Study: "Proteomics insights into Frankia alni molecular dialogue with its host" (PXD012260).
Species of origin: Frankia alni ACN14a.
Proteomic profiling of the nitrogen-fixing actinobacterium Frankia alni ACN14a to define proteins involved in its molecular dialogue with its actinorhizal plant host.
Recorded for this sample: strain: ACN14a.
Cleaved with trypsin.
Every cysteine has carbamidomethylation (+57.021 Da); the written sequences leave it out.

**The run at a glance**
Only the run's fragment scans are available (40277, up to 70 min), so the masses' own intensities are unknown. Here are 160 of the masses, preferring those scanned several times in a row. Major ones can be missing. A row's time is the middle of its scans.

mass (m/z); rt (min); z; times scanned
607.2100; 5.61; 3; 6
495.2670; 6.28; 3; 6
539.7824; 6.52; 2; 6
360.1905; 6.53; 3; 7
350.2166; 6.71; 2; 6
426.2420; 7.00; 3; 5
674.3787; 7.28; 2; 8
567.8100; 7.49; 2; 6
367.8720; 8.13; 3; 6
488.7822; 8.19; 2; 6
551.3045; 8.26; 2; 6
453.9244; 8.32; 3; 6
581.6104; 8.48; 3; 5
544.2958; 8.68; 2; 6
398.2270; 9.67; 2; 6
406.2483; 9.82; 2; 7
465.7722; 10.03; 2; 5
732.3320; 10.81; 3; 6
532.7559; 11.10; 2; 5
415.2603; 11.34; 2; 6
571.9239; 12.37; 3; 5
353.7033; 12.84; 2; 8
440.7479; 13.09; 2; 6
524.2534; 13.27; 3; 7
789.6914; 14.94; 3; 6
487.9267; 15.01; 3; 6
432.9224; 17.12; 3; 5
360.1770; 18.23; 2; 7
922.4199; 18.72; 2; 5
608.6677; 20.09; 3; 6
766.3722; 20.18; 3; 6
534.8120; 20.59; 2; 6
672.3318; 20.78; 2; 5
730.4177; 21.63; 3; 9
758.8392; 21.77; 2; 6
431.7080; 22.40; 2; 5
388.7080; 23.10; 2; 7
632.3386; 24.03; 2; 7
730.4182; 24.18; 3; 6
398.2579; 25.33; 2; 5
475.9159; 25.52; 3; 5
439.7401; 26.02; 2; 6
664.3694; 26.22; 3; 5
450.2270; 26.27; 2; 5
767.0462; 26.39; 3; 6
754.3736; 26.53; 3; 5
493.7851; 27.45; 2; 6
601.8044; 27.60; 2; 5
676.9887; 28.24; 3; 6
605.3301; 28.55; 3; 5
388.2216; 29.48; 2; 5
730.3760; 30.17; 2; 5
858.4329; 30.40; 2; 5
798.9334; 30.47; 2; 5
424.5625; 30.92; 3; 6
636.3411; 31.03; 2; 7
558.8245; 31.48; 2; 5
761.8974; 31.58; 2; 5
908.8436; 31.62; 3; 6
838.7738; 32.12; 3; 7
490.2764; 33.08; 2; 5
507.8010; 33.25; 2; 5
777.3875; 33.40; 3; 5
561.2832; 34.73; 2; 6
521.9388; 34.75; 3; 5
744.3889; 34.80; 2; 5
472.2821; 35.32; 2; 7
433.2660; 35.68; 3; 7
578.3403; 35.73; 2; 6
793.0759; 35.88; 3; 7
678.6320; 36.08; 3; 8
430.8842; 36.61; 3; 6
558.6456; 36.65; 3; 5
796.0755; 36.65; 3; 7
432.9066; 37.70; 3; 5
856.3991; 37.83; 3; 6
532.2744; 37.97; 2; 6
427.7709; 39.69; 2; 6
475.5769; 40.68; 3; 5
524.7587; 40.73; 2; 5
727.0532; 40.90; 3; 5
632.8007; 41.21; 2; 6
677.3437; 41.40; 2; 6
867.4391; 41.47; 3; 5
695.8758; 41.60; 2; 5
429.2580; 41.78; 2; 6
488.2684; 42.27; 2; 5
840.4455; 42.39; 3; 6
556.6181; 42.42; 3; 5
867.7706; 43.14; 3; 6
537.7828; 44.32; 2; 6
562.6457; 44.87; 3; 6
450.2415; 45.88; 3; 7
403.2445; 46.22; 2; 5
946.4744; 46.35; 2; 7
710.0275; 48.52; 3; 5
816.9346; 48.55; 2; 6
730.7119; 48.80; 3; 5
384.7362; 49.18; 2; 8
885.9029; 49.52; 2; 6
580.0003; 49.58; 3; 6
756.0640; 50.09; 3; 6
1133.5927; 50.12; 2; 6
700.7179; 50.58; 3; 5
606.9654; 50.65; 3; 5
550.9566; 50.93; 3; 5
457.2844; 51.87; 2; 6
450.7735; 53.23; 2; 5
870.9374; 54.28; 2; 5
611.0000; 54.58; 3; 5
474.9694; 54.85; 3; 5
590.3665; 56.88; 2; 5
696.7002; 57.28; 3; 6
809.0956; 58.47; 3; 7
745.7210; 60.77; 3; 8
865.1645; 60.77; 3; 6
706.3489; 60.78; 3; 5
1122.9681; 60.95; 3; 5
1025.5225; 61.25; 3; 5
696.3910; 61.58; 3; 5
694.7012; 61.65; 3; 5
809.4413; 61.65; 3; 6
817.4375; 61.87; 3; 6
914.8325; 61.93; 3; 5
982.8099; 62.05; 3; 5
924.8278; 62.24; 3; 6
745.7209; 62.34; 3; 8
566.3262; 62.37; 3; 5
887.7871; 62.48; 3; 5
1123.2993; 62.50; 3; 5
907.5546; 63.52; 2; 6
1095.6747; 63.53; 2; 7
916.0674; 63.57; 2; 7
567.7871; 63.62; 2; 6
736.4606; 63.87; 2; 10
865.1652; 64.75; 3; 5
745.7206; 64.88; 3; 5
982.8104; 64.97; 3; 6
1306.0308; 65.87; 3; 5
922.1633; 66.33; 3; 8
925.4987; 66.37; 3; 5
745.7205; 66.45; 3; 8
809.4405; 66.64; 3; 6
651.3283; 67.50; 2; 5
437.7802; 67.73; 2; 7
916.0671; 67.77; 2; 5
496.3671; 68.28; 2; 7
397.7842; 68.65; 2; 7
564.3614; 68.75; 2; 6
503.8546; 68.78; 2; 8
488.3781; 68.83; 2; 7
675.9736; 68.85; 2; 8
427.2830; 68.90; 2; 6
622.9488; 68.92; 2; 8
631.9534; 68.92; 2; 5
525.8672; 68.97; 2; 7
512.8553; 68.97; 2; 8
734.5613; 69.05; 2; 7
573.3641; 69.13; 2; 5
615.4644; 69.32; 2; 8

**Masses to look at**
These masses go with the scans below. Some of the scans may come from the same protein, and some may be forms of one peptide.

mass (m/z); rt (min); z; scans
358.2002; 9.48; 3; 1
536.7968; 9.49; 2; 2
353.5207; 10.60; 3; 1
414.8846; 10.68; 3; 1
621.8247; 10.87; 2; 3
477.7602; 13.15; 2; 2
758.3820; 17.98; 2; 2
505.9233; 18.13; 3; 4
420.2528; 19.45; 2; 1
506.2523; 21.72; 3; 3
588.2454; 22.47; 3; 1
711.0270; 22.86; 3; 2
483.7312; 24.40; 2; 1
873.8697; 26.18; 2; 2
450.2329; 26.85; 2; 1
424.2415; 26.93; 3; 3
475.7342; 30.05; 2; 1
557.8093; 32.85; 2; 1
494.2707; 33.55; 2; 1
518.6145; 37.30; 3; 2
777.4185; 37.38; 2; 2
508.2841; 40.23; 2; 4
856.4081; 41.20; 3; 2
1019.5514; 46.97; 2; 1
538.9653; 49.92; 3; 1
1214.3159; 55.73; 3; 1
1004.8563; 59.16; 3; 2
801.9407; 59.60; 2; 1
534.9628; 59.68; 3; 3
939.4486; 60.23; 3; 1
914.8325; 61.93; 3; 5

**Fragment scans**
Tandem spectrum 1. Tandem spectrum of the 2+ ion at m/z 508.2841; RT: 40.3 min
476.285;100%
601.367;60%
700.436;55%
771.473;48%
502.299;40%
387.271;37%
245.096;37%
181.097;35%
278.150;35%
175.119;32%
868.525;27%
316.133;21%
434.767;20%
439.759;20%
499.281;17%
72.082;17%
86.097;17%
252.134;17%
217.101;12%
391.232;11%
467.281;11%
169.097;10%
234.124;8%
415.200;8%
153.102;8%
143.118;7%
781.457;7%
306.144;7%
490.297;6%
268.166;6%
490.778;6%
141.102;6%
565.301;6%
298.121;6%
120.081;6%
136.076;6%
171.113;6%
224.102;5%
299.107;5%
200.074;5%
Possible sequences:
1) M[Oxidation]PAVVDLVR [99%]
Peaks accounted for: precursor-CH4SO++ = 476.285, y5 = 601.367, y6 = 700.436, y7 = 771.473, y4 = 502.299, y3 = 387.271, b2 = 245.096, b2-CH4SO = 181.097, y1 = 175.119, y8 = 868.525, b3 = 316.133, y8++ = 434.767, precursor-H2O++ = 499.281, imm V = 72.082, imm L/I = 86.097, b3-CH4SO = 252.134, a2 = 217.101, int(PA) = 169.097, b4 = 415.200, int(AV-CO) = 143.118, int(PAV) = 268.166, int(PA-CO) = 141.102, b6-CH4SO = 565.301, b3-H2O = 298.121, int(AV) = 171.113

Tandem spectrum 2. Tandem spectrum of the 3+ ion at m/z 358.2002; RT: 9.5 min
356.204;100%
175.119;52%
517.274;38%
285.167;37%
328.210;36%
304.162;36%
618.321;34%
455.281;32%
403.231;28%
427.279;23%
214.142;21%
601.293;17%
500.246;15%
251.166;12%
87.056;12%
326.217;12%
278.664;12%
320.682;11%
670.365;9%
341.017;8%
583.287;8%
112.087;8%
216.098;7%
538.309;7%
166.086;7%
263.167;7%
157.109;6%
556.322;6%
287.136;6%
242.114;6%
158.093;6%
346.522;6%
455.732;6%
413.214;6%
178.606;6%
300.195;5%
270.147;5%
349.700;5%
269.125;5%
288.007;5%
Possible sequences:
1) RQAVTNVER [99%]
Peaks accounted for: b3 = 356.204, y1 = 175.119, y4 = 517.274, b2 = 285.167, a3 = 328.210, y2 = 304.162, y5 = 618.321, y3 = 403.231, y5-NH3 = 601.293, y4-NH3 = 500.246, imm N = 87.056, b5++ = 278.664, b6 = 670.365, imm R-NH3 = 112.087, int(TN) = 216.098, b5-H2O = 538.309, y1-H2O = 157.109, b5 = 556.322, y2-NH3 = 287.136, y1-NH3 = 158.093, b3++ = 178.606, b5-NH3++ = 270.147

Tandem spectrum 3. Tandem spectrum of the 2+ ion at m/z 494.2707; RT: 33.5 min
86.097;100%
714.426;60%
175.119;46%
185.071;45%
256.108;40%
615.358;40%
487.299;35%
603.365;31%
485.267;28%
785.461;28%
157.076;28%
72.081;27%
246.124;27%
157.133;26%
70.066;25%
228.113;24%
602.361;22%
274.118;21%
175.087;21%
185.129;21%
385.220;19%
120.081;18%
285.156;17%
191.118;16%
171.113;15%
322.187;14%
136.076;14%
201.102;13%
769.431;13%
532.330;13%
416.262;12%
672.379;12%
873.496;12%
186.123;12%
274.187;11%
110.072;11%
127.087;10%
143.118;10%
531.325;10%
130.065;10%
Possible sequences:
1) AFPGQLAAGR [98%]
Peaks accounted for: imm L/I = 86.097, y1 = 175.119, y6 = 615.358, y5 = 487.299, precursor-H2O++ = 485.267, imm P = 70.066, y8++ = 385.220, imm F = 120.081, a2 = 191.118, b2-H2O = 201.102, y8 = 769.431, y7 = 672.379

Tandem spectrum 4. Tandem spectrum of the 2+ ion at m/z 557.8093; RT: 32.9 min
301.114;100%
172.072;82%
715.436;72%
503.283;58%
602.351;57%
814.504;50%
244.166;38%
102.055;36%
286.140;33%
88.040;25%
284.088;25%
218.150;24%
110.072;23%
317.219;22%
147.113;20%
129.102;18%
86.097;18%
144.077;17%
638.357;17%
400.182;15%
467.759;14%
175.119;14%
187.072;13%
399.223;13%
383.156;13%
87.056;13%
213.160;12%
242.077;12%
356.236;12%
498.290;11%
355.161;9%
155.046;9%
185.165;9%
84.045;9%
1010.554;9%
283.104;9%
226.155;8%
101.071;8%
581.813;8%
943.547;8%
Possible sequences:
1) NGEVLVGEVAK [99%]
Peaks accounted for: b3 = 301.114, b2 = 172.072, y7 = 715.436, y5 = 503.283, y6 = 602.351, y8 = 814.504, imm E = 102.055, int(GEV) = 286.140, b3-NH3 = 284.088, y2 = 218.150, y3 = 317.219, y1 = 147.113, y1-H2O = 129.102, imm L/I = 86.097, a2 = 144.077, b4 = 400.182, int(GE) = 187.072, int(GEVL) = 399.223, b4-NH3 = 383.156, a1 = 87.056, int(VL) = 213.160, b2-NH3 = 155.046, int(VL-CO) = 185.165, imm E-H2O = 84.045, b3-H2O = 283.104, y9 = 943.547

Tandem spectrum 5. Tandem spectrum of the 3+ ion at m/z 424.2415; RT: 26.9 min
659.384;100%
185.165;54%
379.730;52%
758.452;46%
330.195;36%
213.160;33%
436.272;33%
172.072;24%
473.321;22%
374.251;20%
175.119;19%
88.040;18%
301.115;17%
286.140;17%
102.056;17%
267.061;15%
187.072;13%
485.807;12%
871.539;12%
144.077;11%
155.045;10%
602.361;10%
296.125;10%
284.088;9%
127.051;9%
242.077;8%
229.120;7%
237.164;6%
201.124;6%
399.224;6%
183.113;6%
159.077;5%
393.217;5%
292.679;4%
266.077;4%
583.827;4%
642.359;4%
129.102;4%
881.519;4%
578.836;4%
Against scan 4, the neutral mass is about 156.10 Da heavier. The peaks in common include that scan's b2 and b3. Moved by the same mass: scan 4's y2 to 374.251 (y3 here), y3 to 473.321 (y4 here), y5 to 659.384 (y6 here), y6 to 758.452 (y7 here), y7 to 871.539 (y8 here).
Possible sequences:
1) NGEVLVGEVAKR [99%]
Peaks accounted for: y6 = 659.384, int(VL-CO) = 185.165, y7++ = 379.730, y7 = 758.452, y6++ = 330.195, int(VL) = 213.160, y8++ = 436.272, b2 = 172.072, y4 = 473.321, y3 = 374.251, y1 = 175.119, b3 = 301.115, int(GEV) = 286.140, imm E = 102.056, int(GE) = 187.072, y9++ = 485.807, y8 = 871.539, a2 = 144.077, b2-NH3 = 155.045, y5 = 602.361, b3-NH3 = 284.088, int(EV) = 229.120, y4++ = 237.164, int(EV-CO) = 201.124, int(GEVL) = 399.224, int(GE-CO) = 159.077, y5-H2O++ = 292.679, y6-NH3 = 642.359, y11++ = 578.836

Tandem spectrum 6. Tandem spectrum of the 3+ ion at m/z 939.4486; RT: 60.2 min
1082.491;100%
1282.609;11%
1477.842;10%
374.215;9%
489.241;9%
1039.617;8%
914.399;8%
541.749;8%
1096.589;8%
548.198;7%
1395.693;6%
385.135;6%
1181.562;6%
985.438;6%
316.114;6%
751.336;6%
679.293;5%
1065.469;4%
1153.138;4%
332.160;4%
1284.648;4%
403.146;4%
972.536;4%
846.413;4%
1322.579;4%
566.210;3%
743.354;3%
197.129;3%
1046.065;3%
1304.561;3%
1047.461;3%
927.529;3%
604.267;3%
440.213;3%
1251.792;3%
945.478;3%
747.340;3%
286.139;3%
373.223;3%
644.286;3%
Possible sequences:
1) DAESYLGETVADAVITVPAYFDDAQR [99%]
Peaks accounted for: y9 = 1082.491, y11 = 1282.609, y3 = 374.215, y4 = 489.241, y7 = 914.399, y9++ = 541.749, b5-H2O = 548.198, y12 = 1395.693, b4-H2O = 385.135, y10 = 1181.562, y8 = 985.438, b3 = 316.114, y6 = 751.336, b6 = 679.293, b10 = 1065.469, int(PAY) = 332.160, b4 = 403.146, b13 = 1322.579, b5 = 566.210, int(VP) = 197.129, b13-H2O = 1304.561, b10-H2O = 1047.461, y5 = 604.267, int(VAD) = 286.139

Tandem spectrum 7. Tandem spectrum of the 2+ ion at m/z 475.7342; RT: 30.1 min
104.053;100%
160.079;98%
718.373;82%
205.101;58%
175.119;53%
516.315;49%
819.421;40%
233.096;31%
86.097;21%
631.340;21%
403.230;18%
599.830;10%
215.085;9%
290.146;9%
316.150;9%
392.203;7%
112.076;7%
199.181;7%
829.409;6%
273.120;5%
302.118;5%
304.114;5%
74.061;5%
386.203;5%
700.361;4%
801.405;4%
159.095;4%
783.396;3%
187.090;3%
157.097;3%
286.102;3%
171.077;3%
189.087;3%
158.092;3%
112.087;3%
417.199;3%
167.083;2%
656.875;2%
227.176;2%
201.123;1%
Possible sequences:
1) MTSDLIDR [99%]
Peaks accounted for: imm M = 104.053, y6 = 718.373, a2 = 205.101, y1 = 175.119, y4 = 516.315, y7 = 819.421, b2 = 233.096, imm L/I = 86.097, y5 = 631.340, y3 = 403.230, b2-H2O = 215.085, y2 = 290.146, int(SDL) = 316.150, int(LI-CO) = 199.181, y2-NH3 = 273.120, b3-H2O = 302.118, int(TSD) = 304.114, imm T = 74.061, y3-NH3 = 386.203, y6-H2O = 700.361, y7-H2O = 801.405, int(TSD-H2O) = 286.102, int(TS-H2O) = 171.077, int(TS) = 189.087, y1-NH3 = 158.092, imm R-NH3 = 112.087, int(TSDL) = 417.199, int(LI) = 227.176

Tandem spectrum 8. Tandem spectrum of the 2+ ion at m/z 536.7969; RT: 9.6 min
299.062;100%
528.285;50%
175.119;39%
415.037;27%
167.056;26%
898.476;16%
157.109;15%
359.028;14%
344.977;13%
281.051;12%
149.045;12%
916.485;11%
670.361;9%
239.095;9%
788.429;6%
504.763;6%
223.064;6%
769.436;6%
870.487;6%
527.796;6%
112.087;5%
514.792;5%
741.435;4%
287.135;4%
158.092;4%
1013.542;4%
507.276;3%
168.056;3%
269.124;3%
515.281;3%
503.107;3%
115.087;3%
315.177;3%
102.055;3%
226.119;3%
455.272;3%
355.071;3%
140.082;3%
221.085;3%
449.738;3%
Possible sequences:
1) RQAVTNVER [99%]
Peaks accounted for: precursor-NH3++ = 528.285, y1 = 175.119, b8 = 898.476, y1-H2O = 157.109, y8 = 916.485, b6 = 670.361, y7 = 788.429, b7 = 769.436, precursor-H2O++ = 527.796, imm R-NH3 = 112.087, a7 = 741.435, y2-NH3 = 287.135, y1-NH3 = 158.092, imm E = 102.055, b4 = 455.272, b8++ = 449.738

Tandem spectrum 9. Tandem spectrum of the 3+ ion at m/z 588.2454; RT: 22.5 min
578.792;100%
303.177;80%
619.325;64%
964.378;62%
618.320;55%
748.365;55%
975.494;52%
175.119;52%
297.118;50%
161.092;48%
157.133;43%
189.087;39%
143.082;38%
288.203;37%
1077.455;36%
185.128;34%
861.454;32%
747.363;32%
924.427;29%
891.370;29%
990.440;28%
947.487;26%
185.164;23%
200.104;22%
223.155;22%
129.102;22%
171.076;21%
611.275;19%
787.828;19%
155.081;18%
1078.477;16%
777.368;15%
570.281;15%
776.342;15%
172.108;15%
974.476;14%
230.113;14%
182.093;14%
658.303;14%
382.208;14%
Possible sequences:
1) STSGDTHLGGDDW[Oxidation]DQR [35%]
Peaks accounted for: y2 = 303.177, y8 = 964.378, y1 = 175.119, a2 = 161.092, b2 = 189.087, y9 = 1077.455, b2-H2O = 171.076, y14++ = 787.828

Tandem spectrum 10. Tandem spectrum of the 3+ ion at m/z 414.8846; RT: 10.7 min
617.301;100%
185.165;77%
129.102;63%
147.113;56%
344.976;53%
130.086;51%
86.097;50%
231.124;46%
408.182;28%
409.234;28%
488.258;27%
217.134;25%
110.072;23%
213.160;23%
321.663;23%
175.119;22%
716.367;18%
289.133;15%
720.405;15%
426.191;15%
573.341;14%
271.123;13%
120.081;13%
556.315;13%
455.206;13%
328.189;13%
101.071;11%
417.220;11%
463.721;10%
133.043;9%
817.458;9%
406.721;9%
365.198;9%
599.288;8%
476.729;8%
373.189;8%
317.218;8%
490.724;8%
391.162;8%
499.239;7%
Possible sequences:
1) CKHPFQQAVK [99%]
Peaks accounted for: y1-H2O = 129.102, y1 = 147.113, y1-NH3 = 130.086, b3-H2O = 408.182, y7++ = 409.234, imm H = 110.072, b2 = 289.133, y6 = 720.405, b3 = 426.191, y5 = 573.341, b2-H2O = 271.123, imm F = 120.081, y5-NH3 = 556.315, b7-NH3++ = 455.206, imm Q = 101.071, b7++ = 463.721, a1 = 133.043, y7 = 817.458, int(PFQ) = 373.189, y3 = 317.218, b8-NH3++ = 490.724, b8++ = 499.239

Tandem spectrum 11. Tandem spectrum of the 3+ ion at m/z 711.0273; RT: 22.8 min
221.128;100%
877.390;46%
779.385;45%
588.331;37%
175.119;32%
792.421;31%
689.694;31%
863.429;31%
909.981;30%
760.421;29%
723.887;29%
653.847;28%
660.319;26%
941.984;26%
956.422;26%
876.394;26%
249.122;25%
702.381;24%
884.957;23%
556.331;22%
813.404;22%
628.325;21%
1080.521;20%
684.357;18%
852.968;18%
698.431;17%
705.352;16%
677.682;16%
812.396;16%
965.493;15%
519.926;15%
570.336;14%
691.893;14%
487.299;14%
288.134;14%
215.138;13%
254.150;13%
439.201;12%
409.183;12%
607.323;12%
Possible sequences:
1) TFNGQHGVDLGKDKM[Oxidation]ALQR [90%]
Peaks accounted for: a2 = 221.128, y10++ = 588.331, y1 = 175.119, y14++ = 792.421, precursor-CH4SO+++ = 689.694, y17-CH4SO++ = 909.981, y14-CH4SO++ = 760.421, y13++ = 723.887, y17++ = 941.984, b9 = 956.422, b2 = 249.122, y16++ = 884.957, y10-CH4SO++ = 556.331, y17+++ = 628.325, y6-CH4SO = 698.431, precursor-NH3+++ = 705.352, y5-CH4SO = 570.336, y13-CH4SO++ = 691.893, y4 = 487.299, int(HGVD) = 409.183

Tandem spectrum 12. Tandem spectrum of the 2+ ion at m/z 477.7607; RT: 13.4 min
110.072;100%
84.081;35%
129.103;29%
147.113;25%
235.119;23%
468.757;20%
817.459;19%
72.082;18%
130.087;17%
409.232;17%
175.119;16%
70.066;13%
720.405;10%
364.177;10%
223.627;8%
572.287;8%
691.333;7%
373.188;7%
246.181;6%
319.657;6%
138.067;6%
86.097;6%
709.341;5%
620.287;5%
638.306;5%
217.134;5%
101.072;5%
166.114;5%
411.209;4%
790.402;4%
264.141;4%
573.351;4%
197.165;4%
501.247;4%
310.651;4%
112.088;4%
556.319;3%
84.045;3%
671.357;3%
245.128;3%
Relative to scan 10, this peptide measures about 288.13 Da lighter. Recurring here: that scan's y1, y6, y7 and y7++. Shifted by that mass, divided by the ion's charge: that scan's b7++ to 319.657 (b5++ here).
Possible sequences:
1) HPFQQAVK [99%]
Peaks accounted for: imm H = 110.072, imm K-NH3 = 84.081, y1-H2O = 129.103, y1 = 147.113, b2 = 235.119, precursor-H2O++ = 468.757, y7 = 817.459, imm V = 72.082, y1-NH3 = 130.087, y7++ = 409.232, imm P = 70.066, y6 = 720.405, b3-H2O = 364.177, int(PFQQA) = 572.287, b6-H2O = 691.333, int(PFQ) = 373.188, y2 = 246.181, b5++ = 319.657, b6 = 709.341, b5 = 638.306, int(PF-CO) = 217.134, imm Q = 101.072, b7-H2O = 790.402, int(PFQQ) = 501.247, b5-H2O++ = 310.651, imm Q-NH3 = 84.045, int(PFQQAV) = 671.357, int(PF) = 245.128

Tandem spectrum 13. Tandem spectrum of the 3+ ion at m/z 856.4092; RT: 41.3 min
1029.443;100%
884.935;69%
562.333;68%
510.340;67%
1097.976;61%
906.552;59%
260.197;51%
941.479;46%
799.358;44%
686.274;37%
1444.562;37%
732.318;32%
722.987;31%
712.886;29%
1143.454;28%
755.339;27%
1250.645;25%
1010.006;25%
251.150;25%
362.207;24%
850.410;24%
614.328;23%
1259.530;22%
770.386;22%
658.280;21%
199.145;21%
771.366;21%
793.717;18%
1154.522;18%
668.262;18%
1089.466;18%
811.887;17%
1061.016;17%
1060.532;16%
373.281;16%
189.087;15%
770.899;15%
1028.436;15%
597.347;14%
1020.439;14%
Possible sequences:
1) STSGDTHLGGDDWDQRITDHLIK [99%]
Peaks accounted for: b19++ = 1029.443, y15++ = 884.935, y9++ = 562.333, y4 = 510.340, b20++ = 1097.976, y2 = 260.197, y16++ = 941.479, b8 = 799.358, b7 = 686.274, b14 = 1444.562, y11++ = 712.886, b12 = 1143.454, y17++ = 1010.006, int(HL) = 251.150, precursor-H2O+++ = 850.410, a7 = 658.280, a8 = 771.366, y21+++ = 793.717, b21++ = 1154.522, b7-H2O = 668.262, b20-NH3++ = 1089.466, y18++ = 1060.532, y3 = 373.281, b2 = 189.087, b11 = 1028.436, b19-H2O++ = 1020.439

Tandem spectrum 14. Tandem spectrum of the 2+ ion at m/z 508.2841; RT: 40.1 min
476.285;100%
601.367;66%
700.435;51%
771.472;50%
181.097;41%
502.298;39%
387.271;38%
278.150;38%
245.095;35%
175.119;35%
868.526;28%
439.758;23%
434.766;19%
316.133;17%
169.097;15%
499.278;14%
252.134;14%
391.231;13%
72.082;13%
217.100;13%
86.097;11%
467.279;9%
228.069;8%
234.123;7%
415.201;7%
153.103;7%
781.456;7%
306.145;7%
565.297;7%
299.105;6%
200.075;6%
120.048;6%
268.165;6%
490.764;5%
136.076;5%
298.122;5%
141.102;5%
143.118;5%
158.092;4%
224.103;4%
Same precursor as scan 1 and at about the same time. The peaks in common include that scan's y1, y3, y4, y5, y6, y7, y8 and y8++.
Possible sequences:
1) M[Oxidation]PAVVDLVR [99%]
Peaks accounted for: precursor-CH4SO++ = 476.285, y5 = 601.367, y6 = 700.435, y7 = 771.472, b2-CH4SO = 181.097, y4 = 502.298, y3 = 387.271, b2 = 245.095, y1 = 175.119, y8 = 868.526, y8++ = 434.766, b3 = 316.133, int(PA) = 169.097, precursor-H2O++ = 499.278, b3-CH4SO = 252.134, imm V = 72.082, a2 = 217.100, imm L/I = 86.097, b4 = 415.201, b6-CH4SO = 565.297, a1 = 120.048, int(PAV) = 268.165, b3-H2O = 298.122, int(PA-CO) = 141.102, y1-NH3 = 158.092

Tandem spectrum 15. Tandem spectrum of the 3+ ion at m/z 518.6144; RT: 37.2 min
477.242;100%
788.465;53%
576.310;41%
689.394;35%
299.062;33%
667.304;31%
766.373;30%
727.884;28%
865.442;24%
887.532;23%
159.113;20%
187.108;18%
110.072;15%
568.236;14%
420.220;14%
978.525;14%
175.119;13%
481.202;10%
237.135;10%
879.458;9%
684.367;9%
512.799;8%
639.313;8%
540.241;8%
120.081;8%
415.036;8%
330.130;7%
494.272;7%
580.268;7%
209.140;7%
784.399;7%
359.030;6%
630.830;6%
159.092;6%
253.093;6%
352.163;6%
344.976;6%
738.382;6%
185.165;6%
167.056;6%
Possible sequences:
1) VSDIDHVVLVGGSTR [99%]
Peaks accounted for: y5 = 477.242, y8 = 788.465, y6 = 576.310, y7 = 689.394, b6 = 667.304, b7 = 766.373, y14++ = 727.884, b8 = 865.442, y9 = 887.532, a2 = 159.113, b2 = 187.108, imm H = 110.072, y4 = 420.220, b9 = 978.525, y1 = 175.119, int(DIDH) = 481.202, int(HV) = 237.135, y13++ = 684.367, y10++ = 512.799, a6 = 639.313, int(HV-CO) = 209.140, b13-H2O++ = 630.830, int(DH) = 253.093, int(DHV) = 352.163, a7 = 738.382

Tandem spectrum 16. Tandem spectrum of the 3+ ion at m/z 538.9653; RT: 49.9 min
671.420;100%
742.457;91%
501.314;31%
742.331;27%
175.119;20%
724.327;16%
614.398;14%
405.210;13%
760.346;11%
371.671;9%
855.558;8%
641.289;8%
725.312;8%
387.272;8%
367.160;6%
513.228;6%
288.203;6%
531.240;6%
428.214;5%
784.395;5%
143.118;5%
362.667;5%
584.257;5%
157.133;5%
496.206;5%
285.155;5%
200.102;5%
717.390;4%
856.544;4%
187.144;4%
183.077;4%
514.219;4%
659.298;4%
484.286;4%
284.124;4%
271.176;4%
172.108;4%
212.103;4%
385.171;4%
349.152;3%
Possible sequences:
1) QATTEAGTIAGLNVLR [99%]
Peaks accounted for: y6 = 671.420, y7 = 742.457, y4 = 501.314, b8-H2O = 742.331, y1 = 175.119, y5 = 614.398, b8 = 760.346, b7-H2O = 641.289, y3 = 387.272, b5-H2O = 513.228, y2 = 288.203, b5 = 531.240, int(GLN) = 285.155, b2 = 200.102, b2-NH3 = 183.077, b5-NH3 = 514.219, b7 = 659.298, y4-NH3 = 484.286, b3-NH3 = 284.124, y2-NH3 = 271.176, a2 = 172.108, b4-NH3 = 385.171

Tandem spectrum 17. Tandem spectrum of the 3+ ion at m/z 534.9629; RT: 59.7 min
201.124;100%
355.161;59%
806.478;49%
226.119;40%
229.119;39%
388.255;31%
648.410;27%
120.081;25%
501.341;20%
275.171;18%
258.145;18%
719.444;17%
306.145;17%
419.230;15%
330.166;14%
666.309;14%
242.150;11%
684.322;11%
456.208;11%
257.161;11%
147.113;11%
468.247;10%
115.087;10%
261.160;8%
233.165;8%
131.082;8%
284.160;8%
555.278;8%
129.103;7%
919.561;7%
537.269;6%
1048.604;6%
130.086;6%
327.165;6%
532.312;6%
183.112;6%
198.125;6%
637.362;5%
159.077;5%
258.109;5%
Possible sequences:
1) DLTPQEISAFILQK [99%]
Peaks accounted for: a2 = 201.124, int(PQE) = 355.161, y7 = 806.478, int(PQ) = 226.119, b2 = 229.119, y3 = 388.255, y5 = 648.410, imm F = 120.081, y4 = 501.341, y2 = 275.171, y2-NH3 = 258.145, y6 = 719.444, int(SAF) = 306.145, int(ISAF) = 419.230, b3 = 330.166, b6-H2O = 666.309, int(LQ) = 242.150, b6 = 684.322, int(TPQE) = 456.208, y2-H2O = 257.161, y1 = 147.113, int(PQEI) = 468.247, int(FI) = 261.160, int(FI-CO) = 233.165, int(SA-CO) = 131.082, b5 = 555.278, y1-H2O = 129.103, y8 = 919.561, b5-H2O = 537.269, y9 = 1048.604, y1-NH3 = 130.086, int(TPQ) = 327.165, int(PQ-CO) = 198.125, y11++ = 637.362, int(SA) = 159.077, int(QE) = 258.109

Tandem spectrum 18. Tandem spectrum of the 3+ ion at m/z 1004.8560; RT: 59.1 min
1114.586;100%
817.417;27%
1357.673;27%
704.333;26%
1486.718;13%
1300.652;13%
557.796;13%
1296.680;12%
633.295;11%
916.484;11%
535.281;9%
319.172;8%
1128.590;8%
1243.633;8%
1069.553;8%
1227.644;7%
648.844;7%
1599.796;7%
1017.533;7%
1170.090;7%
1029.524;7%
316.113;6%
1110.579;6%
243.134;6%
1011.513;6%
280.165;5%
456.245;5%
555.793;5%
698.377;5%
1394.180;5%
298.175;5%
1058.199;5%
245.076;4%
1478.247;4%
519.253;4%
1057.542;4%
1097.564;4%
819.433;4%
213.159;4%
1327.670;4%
Possible sequences:
1) AVGIDLGTTNSVVSVLEGGEPTVIANAEGSR [99%]
Peaks accounted for: y11 = 1114.586, y8 = 817.417, y14 = 1357.673, y7 = 704.333, y15 = 1486.718, y13 = 1300.652, y11++ = 557.796, b14-H2O = 1296.680, y6 = 633.295, y9 = 916.484, y3 = 319.172, b12 = 1128.590, y12 = 1243.633, y16 = 1599.796, y10 = 1017.533, b11 = 1029.524, b12-H2O = 1110.579, int(LE) = 243.134, b11-H2O = 1011.513, int(PTV-H2O) = 280.165, b5 = 456.245, int(PTV) = 298.175, y5 = 519.253, y11-NH3 = 1097.564, int(VL) = 213.159, y27-H2O++ = 1327.670

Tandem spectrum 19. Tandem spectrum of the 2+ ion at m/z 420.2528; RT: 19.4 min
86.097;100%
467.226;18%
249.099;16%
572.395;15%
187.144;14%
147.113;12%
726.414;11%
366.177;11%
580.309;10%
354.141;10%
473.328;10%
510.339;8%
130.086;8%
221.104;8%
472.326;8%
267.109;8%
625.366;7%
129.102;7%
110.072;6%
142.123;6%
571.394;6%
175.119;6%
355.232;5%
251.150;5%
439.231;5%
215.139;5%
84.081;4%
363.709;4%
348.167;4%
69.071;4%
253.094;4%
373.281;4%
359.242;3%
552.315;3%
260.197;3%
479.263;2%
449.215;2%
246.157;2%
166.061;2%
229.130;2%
Relative to scan 13, this peptide measures about 1727.71 Da lighter. Recurring here: scan 13's y2, y3 and y4.
Possible sequences:
1) ITDHLIK [99%]
Peaks accounted for: imm L/I = 86.097, b4 = 467.226, a2 = 187.144, y1 = 147.113, y6 = 726.414, b5 = 580.309, int(TDH) = 354.141, y4 = 510.339, y1-NH3 = 130.086, y5 = 625.366, y1-H2O = 129.102, imm H = 110.072, int(HL) = 251.150, a4 = 439.231, b2 = 215.139, imm K-NH3 = 84.081, y6++ = 363.709, int(DH) = 253.094, y3 = 373.281, a5 = 552.315, y2 = 260.197, b4-H2O = 449.215
Apparently also in the isolation window: EHVLLAR (2+, m/z 419.25): y1 = 175.119, y2 = 246.157, b2 = 267.109, y3 = 359.242, b3 = 366.177, y4 = 472.326, b4 = 479.263, y5 = 571.394

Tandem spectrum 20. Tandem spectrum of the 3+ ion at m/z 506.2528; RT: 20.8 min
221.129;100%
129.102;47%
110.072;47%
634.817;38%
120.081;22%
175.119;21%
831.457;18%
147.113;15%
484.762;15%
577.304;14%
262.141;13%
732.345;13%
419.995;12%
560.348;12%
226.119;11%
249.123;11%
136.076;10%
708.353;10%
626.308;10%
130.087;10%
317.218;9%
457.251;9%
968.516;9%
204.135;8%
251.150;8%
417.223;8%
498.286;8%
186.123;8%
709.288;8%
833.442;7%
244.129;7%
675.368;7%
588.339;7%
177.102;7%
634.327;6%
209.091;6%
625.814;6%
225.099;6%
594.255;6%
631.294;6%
Possible sequences:
1) TFN[Deamidated]GQHGVDLGKDK [99%]
Peaks accounted for: a2 = 221.129, y1-H2O = 129.102, imm H = 110.072, y12++ = 634.817, imm F = 120.081, y8 = 831.457, y1 = 147.113, y9++ = 484.762, y11++ = 577.304, y2 = 262.141, b2 = 249.123, y13++ = 708.353, y12-NH3++ = 626.308, y1-NH3 = 130.087, y9 = 968.516, int(GK) = 186.123, y2-H2O = 244.129, y6 = 675.368, y12-H2O++ = 625.814

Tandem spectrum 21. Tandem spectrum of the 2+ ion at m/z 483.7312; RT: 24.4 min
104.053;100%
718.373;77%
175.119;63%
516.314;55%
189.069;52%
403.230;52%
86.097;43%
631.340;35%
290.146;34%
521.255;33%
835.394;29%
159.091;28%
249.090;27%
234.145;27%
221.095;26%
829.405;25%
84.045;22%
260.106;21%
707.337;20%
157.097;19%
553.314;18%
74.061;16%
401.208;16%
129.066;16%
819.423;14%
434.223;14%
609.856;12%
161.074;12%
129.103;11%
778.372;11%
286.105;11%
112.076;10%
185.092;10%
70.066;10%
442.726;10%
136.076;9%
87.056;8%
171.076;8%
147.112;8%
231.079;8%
Against scan 7, this peptide measures about 15.99 Da heavier. Shared peaks include scan 7's y1, y2, y3, y4, y5, y6 and y7. Moved by the same mass: scan 7's b2 to 249.090.
Possible sequences:
1) M[Oxidation]TSDLIDR [99%]
Peaks accounted for: imm M = 104.053, y6 = 718.373, y1 = 175.119, y4 = 516.314, y3 = 403.230, imm L/I = 86.097, y5 = 631.340, y2 = 290.146, b2 = 249.090, a2 = 221.095, imm T = 74.061, y7-H2O++ = 401.208, y7 = 819.423, b2-CH4SO = 185.092, b2-H2O = 231.079
Apparently also in the isolation window: MGAWSAESK (2+, m/z 483.72): y1 = 147.112, b2 = 189.069, y2 = 234.145, b3 = 260.106, y4 = 434.223, y5 = 521.255, y6 = 707.337, y7 = 778.372, y8 = 835.394

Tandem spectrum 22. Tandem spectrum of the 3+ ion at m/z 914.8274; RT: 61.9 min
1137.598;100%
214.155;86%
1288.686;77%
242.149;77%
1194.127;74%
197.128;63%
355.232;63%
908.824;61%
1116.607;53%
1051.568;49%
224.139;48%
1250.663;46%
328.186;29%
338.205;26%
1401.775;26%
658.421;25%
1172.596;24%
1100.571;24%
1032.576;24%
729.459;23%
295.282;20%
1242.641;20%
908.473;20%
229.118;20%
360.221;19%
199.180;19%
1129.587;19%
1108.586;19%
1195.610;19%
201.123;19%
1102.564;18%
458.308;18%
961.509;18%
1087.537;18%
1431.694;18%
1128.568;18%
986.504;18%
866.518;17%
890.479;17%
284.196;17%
Possible sequences: no peptide assigned

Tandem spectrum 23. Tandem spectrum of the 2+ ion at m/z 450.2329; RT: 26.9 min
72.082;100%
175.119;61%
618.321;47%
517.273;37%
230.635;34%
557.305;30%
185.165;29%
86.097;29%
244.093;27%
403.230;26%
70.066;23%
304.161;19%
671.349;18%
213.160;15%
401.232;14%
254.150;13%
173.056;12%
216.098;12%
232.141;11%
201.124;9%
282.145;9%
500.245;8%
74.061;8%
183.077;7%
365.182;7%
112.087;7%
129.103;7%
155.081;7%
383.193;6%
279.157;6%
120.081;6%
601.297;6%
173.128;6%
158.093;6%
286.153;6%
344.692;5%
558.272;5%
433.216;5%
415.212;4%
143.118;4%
Relative to scan 2, the neutral mass is about 173.13 Da lighter. The peaks in common include that scan's y1, y2, y3, y4 and y5. Shifted by that mass: scan 2's b3 to 183.077 (b2 here), b5 to 383.193 (b4 here).
Possible sequences:
1) [Gln->pyro-Glu]-QAVTNVER [99%]
Peaks accounted for: imm V = 72.082, y1 = 175.119, y5 = 618.321, y4 = 517.273, y3 = 403.230, y2 = 304.161, a3 = 254.150, int(TN) = 216.098, int(VT) = 201.124, b3 = 282.145, y4-NH3 = 500.245, imm T = 74.061, b2 = 183.077, b4-H2O = 365.182, imm R-NH3 = 112.087, a2 = 155.081, b4 = 383.193, y5-NH3 = 601.297, int(VT-CO) = 173.128, y1-NH3 = 158.093, y2-H2O = 286.153

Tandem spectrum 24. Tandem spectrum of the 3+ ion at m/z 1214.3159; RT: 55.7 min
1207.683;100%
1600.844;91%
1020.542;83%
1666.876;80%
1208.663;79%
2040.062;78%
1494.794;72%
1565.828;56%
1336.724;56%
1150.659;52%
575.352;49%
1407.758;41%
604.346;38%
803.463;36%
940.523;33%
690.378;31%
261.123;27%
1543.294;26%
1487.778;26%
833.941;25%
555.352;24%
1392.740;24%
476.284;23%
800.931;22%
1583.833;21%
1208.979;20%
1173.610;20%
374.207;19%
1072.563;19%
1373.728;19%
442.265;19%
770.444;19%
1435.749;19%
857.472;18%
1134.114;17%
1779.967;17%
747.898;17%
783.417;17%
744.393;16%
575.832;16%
Possible sequences:
1) AKIELSQSSQTSINLPYITASAEGPLHLDVSLTR isolated at M+1 [99%]
Peaks accounted for: y11 = 1207.683, b15 = 1600.844, y19++ = 1020.542, y16 = 1666.876, y19 = 2040.062, y14 = 1494.794, y15 = 1565.828, y12 = 1336.724, y10 = 1150.659, y5 = 575.352, y13 = 1407.758, y11++ = 604.346, y7 = 803.463, y8 = 940.523, y6 = 690.378, int(PY) = 261.123, y29++ = 1543.294, b14 = 1487.778, y16++ = 833.941, b5 = 555.352, y4 = 476.284, b15++ = 800.931, b15-NH3 = 1583.833, b11 = 1173.610, int(LPY) = 374.207, b10 = 1072.563, b13 = 1373.728, b4 = 442.265, b7 = 770.444, y27++ = 1435.749, b8 = 857.472, y21++ = 1134.114, y17 = 1779.967, y14++ = 747.898, y15++ = 783.417, b14++ = 744.393, y10++ = 575.832

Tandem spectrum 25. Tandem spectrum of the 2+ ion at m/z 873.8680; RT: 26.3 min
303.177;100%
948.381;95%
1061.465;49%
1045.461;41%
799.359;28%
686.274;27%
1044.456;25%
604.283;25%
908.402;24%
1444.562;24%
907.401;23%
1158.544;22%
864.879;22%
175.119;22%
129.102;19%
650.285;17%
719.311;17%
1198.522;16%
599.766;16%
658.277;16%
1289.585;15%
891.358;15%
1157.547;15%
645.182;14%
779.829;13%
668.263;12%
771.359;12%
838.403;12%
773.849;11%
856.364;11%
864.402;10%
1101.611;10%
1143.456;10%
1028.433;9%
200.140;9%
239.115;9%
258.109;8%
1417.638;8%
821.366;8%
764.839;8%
Compared with scan 13, this peptide measures about 820.48 Da lighter. Recurring here: scan 13's b7, b8, b11, b12 and b14. Moved by the same mass, divided by the ion's charge: that scan's y17++ to 599.766 (y10++ here), y18++ to 650.285 (y11++ here).
Possible sequences:
1) STSGDTHLGGDDWDQR [99%]
Peaks accounted for: y2 = 303.177, y8 = 948.381, y9 = 1061.465, b8 = 799.359, b7 = 686.274, y4 = 604.283, b14 = 1444.562, y1 = 175.119, y11++ = 650.285, y5 = 719.311, y10 = 1198.522, y10++ = 599.766, a7 = 658.277, y7 = 891.358, y14++ = 779.829, b7-H2O = 668.263, a8 = 771.359, b12 = 1143.456, b11 = 1028.433, int(TH) = 239.115, b3-H2O = 258.109

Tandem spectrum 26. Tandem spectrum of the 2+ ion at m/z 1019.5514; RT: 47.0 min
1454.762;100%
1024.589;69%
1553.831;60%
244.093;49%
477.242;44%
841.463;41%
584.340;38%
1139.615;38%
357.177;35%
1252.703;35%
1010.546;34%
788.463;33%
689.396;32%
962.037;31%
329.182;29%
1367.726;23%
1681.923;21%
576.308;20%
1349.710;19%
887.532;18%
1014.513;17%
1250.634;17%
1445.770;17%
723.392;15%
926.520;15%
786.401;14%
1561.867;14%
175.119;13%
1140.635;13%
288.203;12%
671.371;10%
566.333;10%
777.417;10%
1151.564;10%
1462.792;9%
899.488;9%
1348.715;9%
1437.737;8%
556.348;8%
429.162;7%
Compared with scan 15, this peptide measures about 484.27 Da heavier. Shared peaks include that scan's y1, y5, y6, y7, y8 and y9. Moved by the same mass: scan 15's b2 to 671.371 (b7 here), b6 to 1151.564 (b11 here), b7 to 1250.634 (b12 here), b8 to 1349.710 (b13 here), b9 to 1462.792 (b14 here).
Possible sequences:
1) DAGIKVSDIDHVVLVGGSTR [99%]
Peaks accounted for: y14 = 1454.762, y10 = 1024.589, y15 = 1553.831, b3 = 244.093, y5 = 477.242, y16++ = 841.463, b6 = 584.340, y11 = 1139.615, b4 = 357.177, y12 = 1252.703, precursor-H2O++ = 1010.546, y8 = 788.463, y7 = 689.396, y19++ = 962.037, a4 = 329.182, y13 = 1367.726, y16 = 1681.923, y6 = 576.308, b13 = 1349.710, y9 = 887.532, b10 = 1014.513, b12 = 1250.634, b14-NH3 = 1445.770, b14-NH3++ = 723.392, y18++ = 926.520, b8 = 786.401, b15 = 1561.867, y1 = 175.119, b7 = 671.371, b6-H2O = 566.333, y15++ = 777.417, b11 = 1151.564, b14 = 1462.792, b9 = 899.488, y14-NH3 = 1437.737, a6 = 556.348

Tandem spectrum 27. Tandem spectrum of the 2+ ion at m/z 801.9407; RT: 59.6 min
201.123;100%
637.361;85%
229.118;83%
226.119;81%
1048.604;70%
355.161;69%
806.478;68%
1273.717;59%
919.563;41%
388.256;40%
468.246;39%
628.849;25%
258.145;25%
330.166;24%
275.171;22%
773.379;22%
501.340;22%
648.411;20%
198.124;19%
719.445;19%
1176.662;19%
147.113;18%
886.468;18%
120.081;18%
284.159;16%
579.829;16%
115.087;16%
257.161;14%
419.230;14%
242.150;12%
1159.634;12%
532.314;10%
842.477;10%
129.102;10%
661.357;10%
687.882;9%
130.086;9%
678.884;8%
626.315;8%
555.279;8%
The same neutral mass as scan 17, at another charge and at about the same time. Recurring here: that scan's y3, y4, y5, y6, y7, y8, y9 and y11++.
Possible sequences:
1) DLTPQEISAFILQK [99%]
Peaks accounted for: a2 = 201.123, y11++ = 637.361, b2 = 229.118, int(PQ) = 226.119, y9 = 1048.604, int(PQE) = 355.161, y7 = 806.478, y11 = 1273.717, y8 = 919.563, y3 = 388.256, int(PQEI) = 468.246, y11-NH3++ = 628.849, y2-NH3 = 258.145, b3 = 330.166, y2 = 275.171, y4 = 501.340, y5 = 648.411, int(PQ-CO) = 198.124, y6 = 719.445, y10 = 1176.662, y1 = 147.113, imm F = 120.081, y10-H2O++ = 579.829, y2-H2O = 257.161, int(ISAF) = 419.230, int(LQ) = 242.150, y10-NH3 = 1159.634, y1-H2O = 129.102, y12++ = 687.882, y1-NH3 = 130.086, y12-H2O++ = 678.884, int(PQEISA) = 626.315, b5 = 555.279

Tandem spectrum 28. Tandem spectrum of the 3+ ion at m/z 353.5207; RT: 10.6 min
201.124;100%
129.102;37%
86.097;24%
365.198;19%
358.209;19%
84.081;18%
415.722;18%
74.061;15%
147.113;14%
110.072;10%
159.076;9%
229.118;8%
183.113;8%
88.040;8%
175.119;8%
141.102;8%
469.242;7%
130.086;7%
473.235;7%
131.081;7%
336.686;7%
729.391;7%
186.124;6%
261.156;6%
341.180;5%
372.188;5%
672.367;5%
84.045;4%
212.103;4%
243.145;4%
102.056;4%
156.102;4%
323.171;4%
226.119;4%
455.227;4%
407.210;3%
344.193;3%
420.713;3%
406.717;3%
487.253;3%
Possible sequences:
1) DLTGGKEPNK [99%]
Peaks accounted for: a2 = 201.124, y1-H2O = 129.102, imm L/I = 86.097, y7++ = 365.198, y3 = 358.209, imm K-NH3 = 84.081, y8++ = 415.722, y1++ = 74.061, y1 = 147.113, int(TG) = 159.076, b2 = 229.118, a1 = 88.040, y4-H2O = 469.242, y1-NH3 = 130.086, y2++ = 131.081, y6++ = 336.686, y7 = 729.391, int(GK) = 186.124, y2 = 261.156, y3-NH3 = 341.180, int(GGKE) = 372.188, y6 = 672.367, imm E-H2O = 84.045, int(PN) = 212.103, y2-H2O = 243.145, imm E = 102.056, y8-NH3++ = 407.210, int(TGGK) = 344.193, y8-H2O++ = 406.717, y4 = 487.253

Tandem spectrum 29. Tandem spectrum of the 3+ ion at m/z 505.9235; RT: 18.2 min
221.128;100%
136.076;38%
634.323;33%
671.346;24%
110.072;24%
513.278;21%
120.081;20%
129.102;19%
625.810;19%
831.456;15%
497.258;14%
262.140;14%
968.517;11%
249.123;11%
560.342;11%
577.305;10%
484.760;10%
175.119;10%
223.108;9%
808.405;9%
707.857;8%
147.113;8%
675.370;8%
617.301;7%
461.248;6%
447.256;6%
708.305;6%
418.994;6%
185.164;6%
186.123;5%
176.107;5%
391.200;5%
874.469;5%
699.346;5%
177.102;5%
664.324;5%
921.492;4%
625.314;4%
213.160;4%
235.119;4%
Relative to scan 20, the neutral mass is about 0.99 Da lighter. Recurring here: scan 20's b2, y1, y2, y6, y8, y9, y9++ and y11++. Moved by the same mass, divided by the ion's charge: scan 20's y12++ to 634.323, y13++ to 707.857.
Possible sequences:
1) TFNGQHGVDLGKDK [99%]
Peaks accounted for: a2 = 221.128, y12++ = 634.323, imm H = 110.072, imm F = 120.081, y1-H2O = 129.102, y12-NH3++ = 625.810, y8 = 831.456, y2 = 262.140, y9 = 968.517, b2 = 249.123, y5 = 560.342, y11++ = 577.305, y9++ = 484.760, y13++ = 707.857, y1 = 147.113, y6 = 675.370, y4 = 447.256, int(GK) = 186.123, y13-NH3++ = 699.346, y12-H2O++ = 625.314

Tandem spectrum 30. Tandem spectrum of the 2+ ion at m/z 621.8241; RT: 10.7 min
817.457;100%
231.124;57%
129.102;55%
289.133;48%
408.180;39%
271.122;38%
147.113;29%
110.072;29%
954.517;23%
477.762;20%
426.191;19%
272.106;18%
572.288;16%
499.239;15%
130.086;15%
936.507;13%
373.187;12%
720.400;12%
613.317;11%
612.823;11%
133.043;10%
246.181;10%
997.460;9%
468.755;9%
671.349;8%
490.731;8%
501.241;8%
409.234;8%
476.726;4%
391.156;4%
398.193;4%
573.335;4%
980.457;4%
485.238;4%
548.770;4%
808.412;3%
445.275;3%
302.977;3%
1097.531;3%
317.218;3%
The same neutral mass as scan 10, in a different charge state and at about the same time. Recurring here: scan 10's b3, b8++, y1, y3, y5, y6, y7 and y7++.
Possible sequences:
1) CKHPFQQAVK [99%]
Peaks accounted for: y7 = 817.457, y1-H2O = 129.102, b2 = 289.133, b3-H2O = 408.180, b2-H2O = 271.122, y1 = 147.113, imm H = 110.072, y8 = 954.517, y8++ = 477.762, b3 = 426.191, b2-NH3 = 272.106, b8++ = 499.239, y1-NH3 = 130.086, int(PFQ) = 373.187, y6 = 720.400, precursor-NH3++ = 613.317, precursor-H2O++ = 612.823, a1 = 133.043, y2 = 246.181, b8 = 997.460, int(PFQQAV) = 671.349, y7++ = 409.234, a3 = 398.193, y5 = 573.335, b9++ = 548.770, y4 = 445.275, y3 = 317.218

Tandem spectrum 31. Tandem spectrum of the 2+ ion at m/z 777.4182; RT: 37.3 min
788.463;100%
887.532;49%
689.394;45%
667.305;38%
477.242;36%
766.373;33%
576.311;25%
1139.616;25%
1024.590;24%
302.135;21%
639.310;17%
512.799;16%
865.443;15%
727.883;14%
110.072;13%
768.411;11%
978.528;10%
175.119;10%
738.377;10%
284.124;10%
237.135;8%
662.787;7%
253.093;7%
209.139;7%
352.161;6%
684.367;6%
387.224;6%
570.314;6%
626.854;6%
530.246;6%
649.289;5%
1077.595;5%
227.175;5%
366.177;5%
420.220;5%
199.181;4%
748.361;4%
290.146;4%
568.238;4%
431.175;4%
Same neutral mass as scan 15, at another charge and at about the same time. Recurring here: scan 15's y5, y6, y7, y8, y9, y10++, y13++ and y14++.
Possible sequences:
1) VSDIDHVVLVGGSTR [99%]
Peaks accounted for: y8 = 788.463, y9 = 887.532, y7 = 689.394, b6 = 667.305, y5 = 477.242, b7 = 766.373, y6 = 576.311, y11 = 1139.616, y10 = 1024.590, b3 = 302.135, a6 = 639.310, y10++ = 512.799, b8 = 865.443, y14++ = 727.883, imm H = 110.072, precursor-H2O++ = 768.411, b9 = 978.528, y1 = 175.119, a7 = 738.377, b3-H2O = 284.124, int(HV) = 237.135, int(DH) = 253.093, int(HV-CO) = 209.139, int(DHV) = 352.161, y13++ = 684.367, y11++ = 570.314, y12++ = 626.854, b5 = 530.246, b6-H2O = 649.289, b10 = 1077.595, int(IDH) = 366.177, y4 = 420.220, b7-H2O = 748.361, int(SDID) = 431.175

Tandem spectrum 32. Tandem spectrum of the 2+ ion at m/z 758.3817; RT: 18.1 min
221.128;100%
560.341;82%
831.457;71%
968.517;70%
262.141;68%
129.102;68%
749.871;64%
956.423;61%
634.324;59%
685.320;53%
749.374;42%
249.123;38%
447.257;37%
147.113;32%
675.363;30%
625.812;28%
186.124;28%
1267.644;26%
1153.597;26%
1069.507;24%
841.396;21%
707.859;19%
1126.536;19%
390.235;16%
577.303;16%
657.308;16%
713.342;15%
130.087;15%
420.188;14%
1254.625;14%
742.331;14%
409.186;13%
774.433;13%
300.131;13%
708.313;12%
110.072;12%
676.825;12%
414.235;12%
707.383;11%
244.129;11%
Same neutral mass as scan 29, at another charge and at about the same time. Recurring here: that scan's y4, y5, y6, y8, y9, y11++, y12++ and y13++.
Possible sequences:
1) TFNGQHGVDLGKDK [99%]
Peaks accounted for: a2 = 221.128, y5 = 560.341, y8 = 831.457, y9 = 968.517, y2 = 262.141, y1-H2O = 129.102, precursor-NH3++ = 749.871, b9 = 956.423, y12++ = 634.324, precursor-H2O++ = 749.374, b2 = 249.123, y4 = 447.257, y1 = 147.113, y6 = 675.363, y12-NH3++ = 625.812, int(GK) = 186.124, y12 = 1267.644, y11 = 1153.597, b10 = 1069.507, b8 = 841.396, y13++ = 707.859, b11 = 1126.536, y3 = 390.235, y11++ = 577.303, y1-NH3 = 130.087, b4 = 420.188, b12 = 1254.625, b7 = 742.331, int(HGVD) = 409.186, y7 = 774.433, int(NGQ) = 300.131, imm H = 110.072, int(DLGK) = 414.235, y2-H2O = 244.129

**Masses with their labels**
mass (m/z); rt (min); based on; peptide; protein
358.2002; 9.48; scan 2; RQAVTNVER; dnaK
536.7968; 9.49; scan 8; RQAVTNVER; dnaK
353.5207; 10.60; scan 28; DLTGGKEPNK; dnaK
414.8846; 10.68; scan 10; CKHPFQQAVK; dnaK
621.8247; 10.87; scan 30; CKHPFQQAVK; dnaK
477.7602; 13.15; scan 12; HPFQQAVK; dnaK
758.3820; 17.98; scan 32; TFNGQHGVDLGKDK; dnaK
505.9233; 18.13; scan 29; TFNGQHGVDLGKDK; dnaK
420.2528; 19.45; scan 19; ITDHLIK; dnaK
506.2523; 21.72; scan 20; TFN[Deamidated]GQHGVDLGKDK; dnaK
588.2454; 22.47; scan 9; STSGDTHLGGDDW[Oxidation]DQR (only a guess); dnaK, if the peptide is right
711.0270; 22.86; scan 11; TFNGQHGVDLGKDKM[Oxidation]ALQR; dnaK
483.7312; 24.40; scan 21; M[Oxidation]TSDLIDR; dnaK
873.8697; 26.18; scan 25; STSGDTHLGGDDWDQR; dnaK
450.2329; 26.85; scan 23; [Gln->pyro-Glu]-QAVTNVER; dnaK
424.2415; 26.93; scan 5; NGEVLVGEVAKR; dnaK
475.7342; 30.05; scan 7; MTSDLIDR; dnaK
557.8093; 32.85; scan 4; NGEVLVGEVAK; dnaK
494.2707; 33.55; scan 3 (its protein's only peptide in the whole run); AFPGQLAAGR; FAD:protein FMN transferase (Q0RT75) (rests on one peptide)
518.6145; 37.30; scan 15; VSDIDHVVLVGGSTR; dnaK
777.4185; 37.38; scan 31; VSDIDHVVLVGGSTR; dnaK
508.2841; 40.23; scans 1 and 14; M[Oxidation]PAVVDLVR; dnaK
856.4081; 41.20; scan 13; STSGDTHLGGDDWDQRITDHLIK; dnaK
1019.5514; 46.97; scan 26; DAGIKVSDIDHVVLVGGSTR; dnaK
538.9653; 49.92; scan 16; QATTEAGTIAGLNVLR; dnaK
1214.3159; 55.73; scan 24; AKIELSQSSQTSINLPYITASAEGPLHLDVSLTR isolated at M+1; dnaK
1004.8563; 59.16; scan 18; AVGIDLGTTNSVVSVLEGGEPTVIANAEGSR; dnaK
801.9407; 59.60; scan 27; DLTPQEISAFILQK; dnaK
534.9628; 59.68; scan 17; DLTPQEISAFILQK; dnaK
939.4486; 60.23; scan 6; DAESYLGETVADAVITVPAYFDDAQR; dnaK
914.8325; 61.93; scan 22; not assigned; -

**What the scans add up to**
- Scans 1, 2, 4, 5, 6, 7, 8, 10, 11, 12, 13, 14, 15, 16, 17, 18, 19, 20, 21, 23, 24, 25, 26, 27, 28, 29, 30, 31 and 32: 21 peptides of Chaperone protein DnaK (dnaK, Q0RBC4). These scans cover residues 4-34, 45-64, 85-98, 102-143, 192-233, 241-274 and 280-336 of its 609 residues. Scan 9 may belong here too.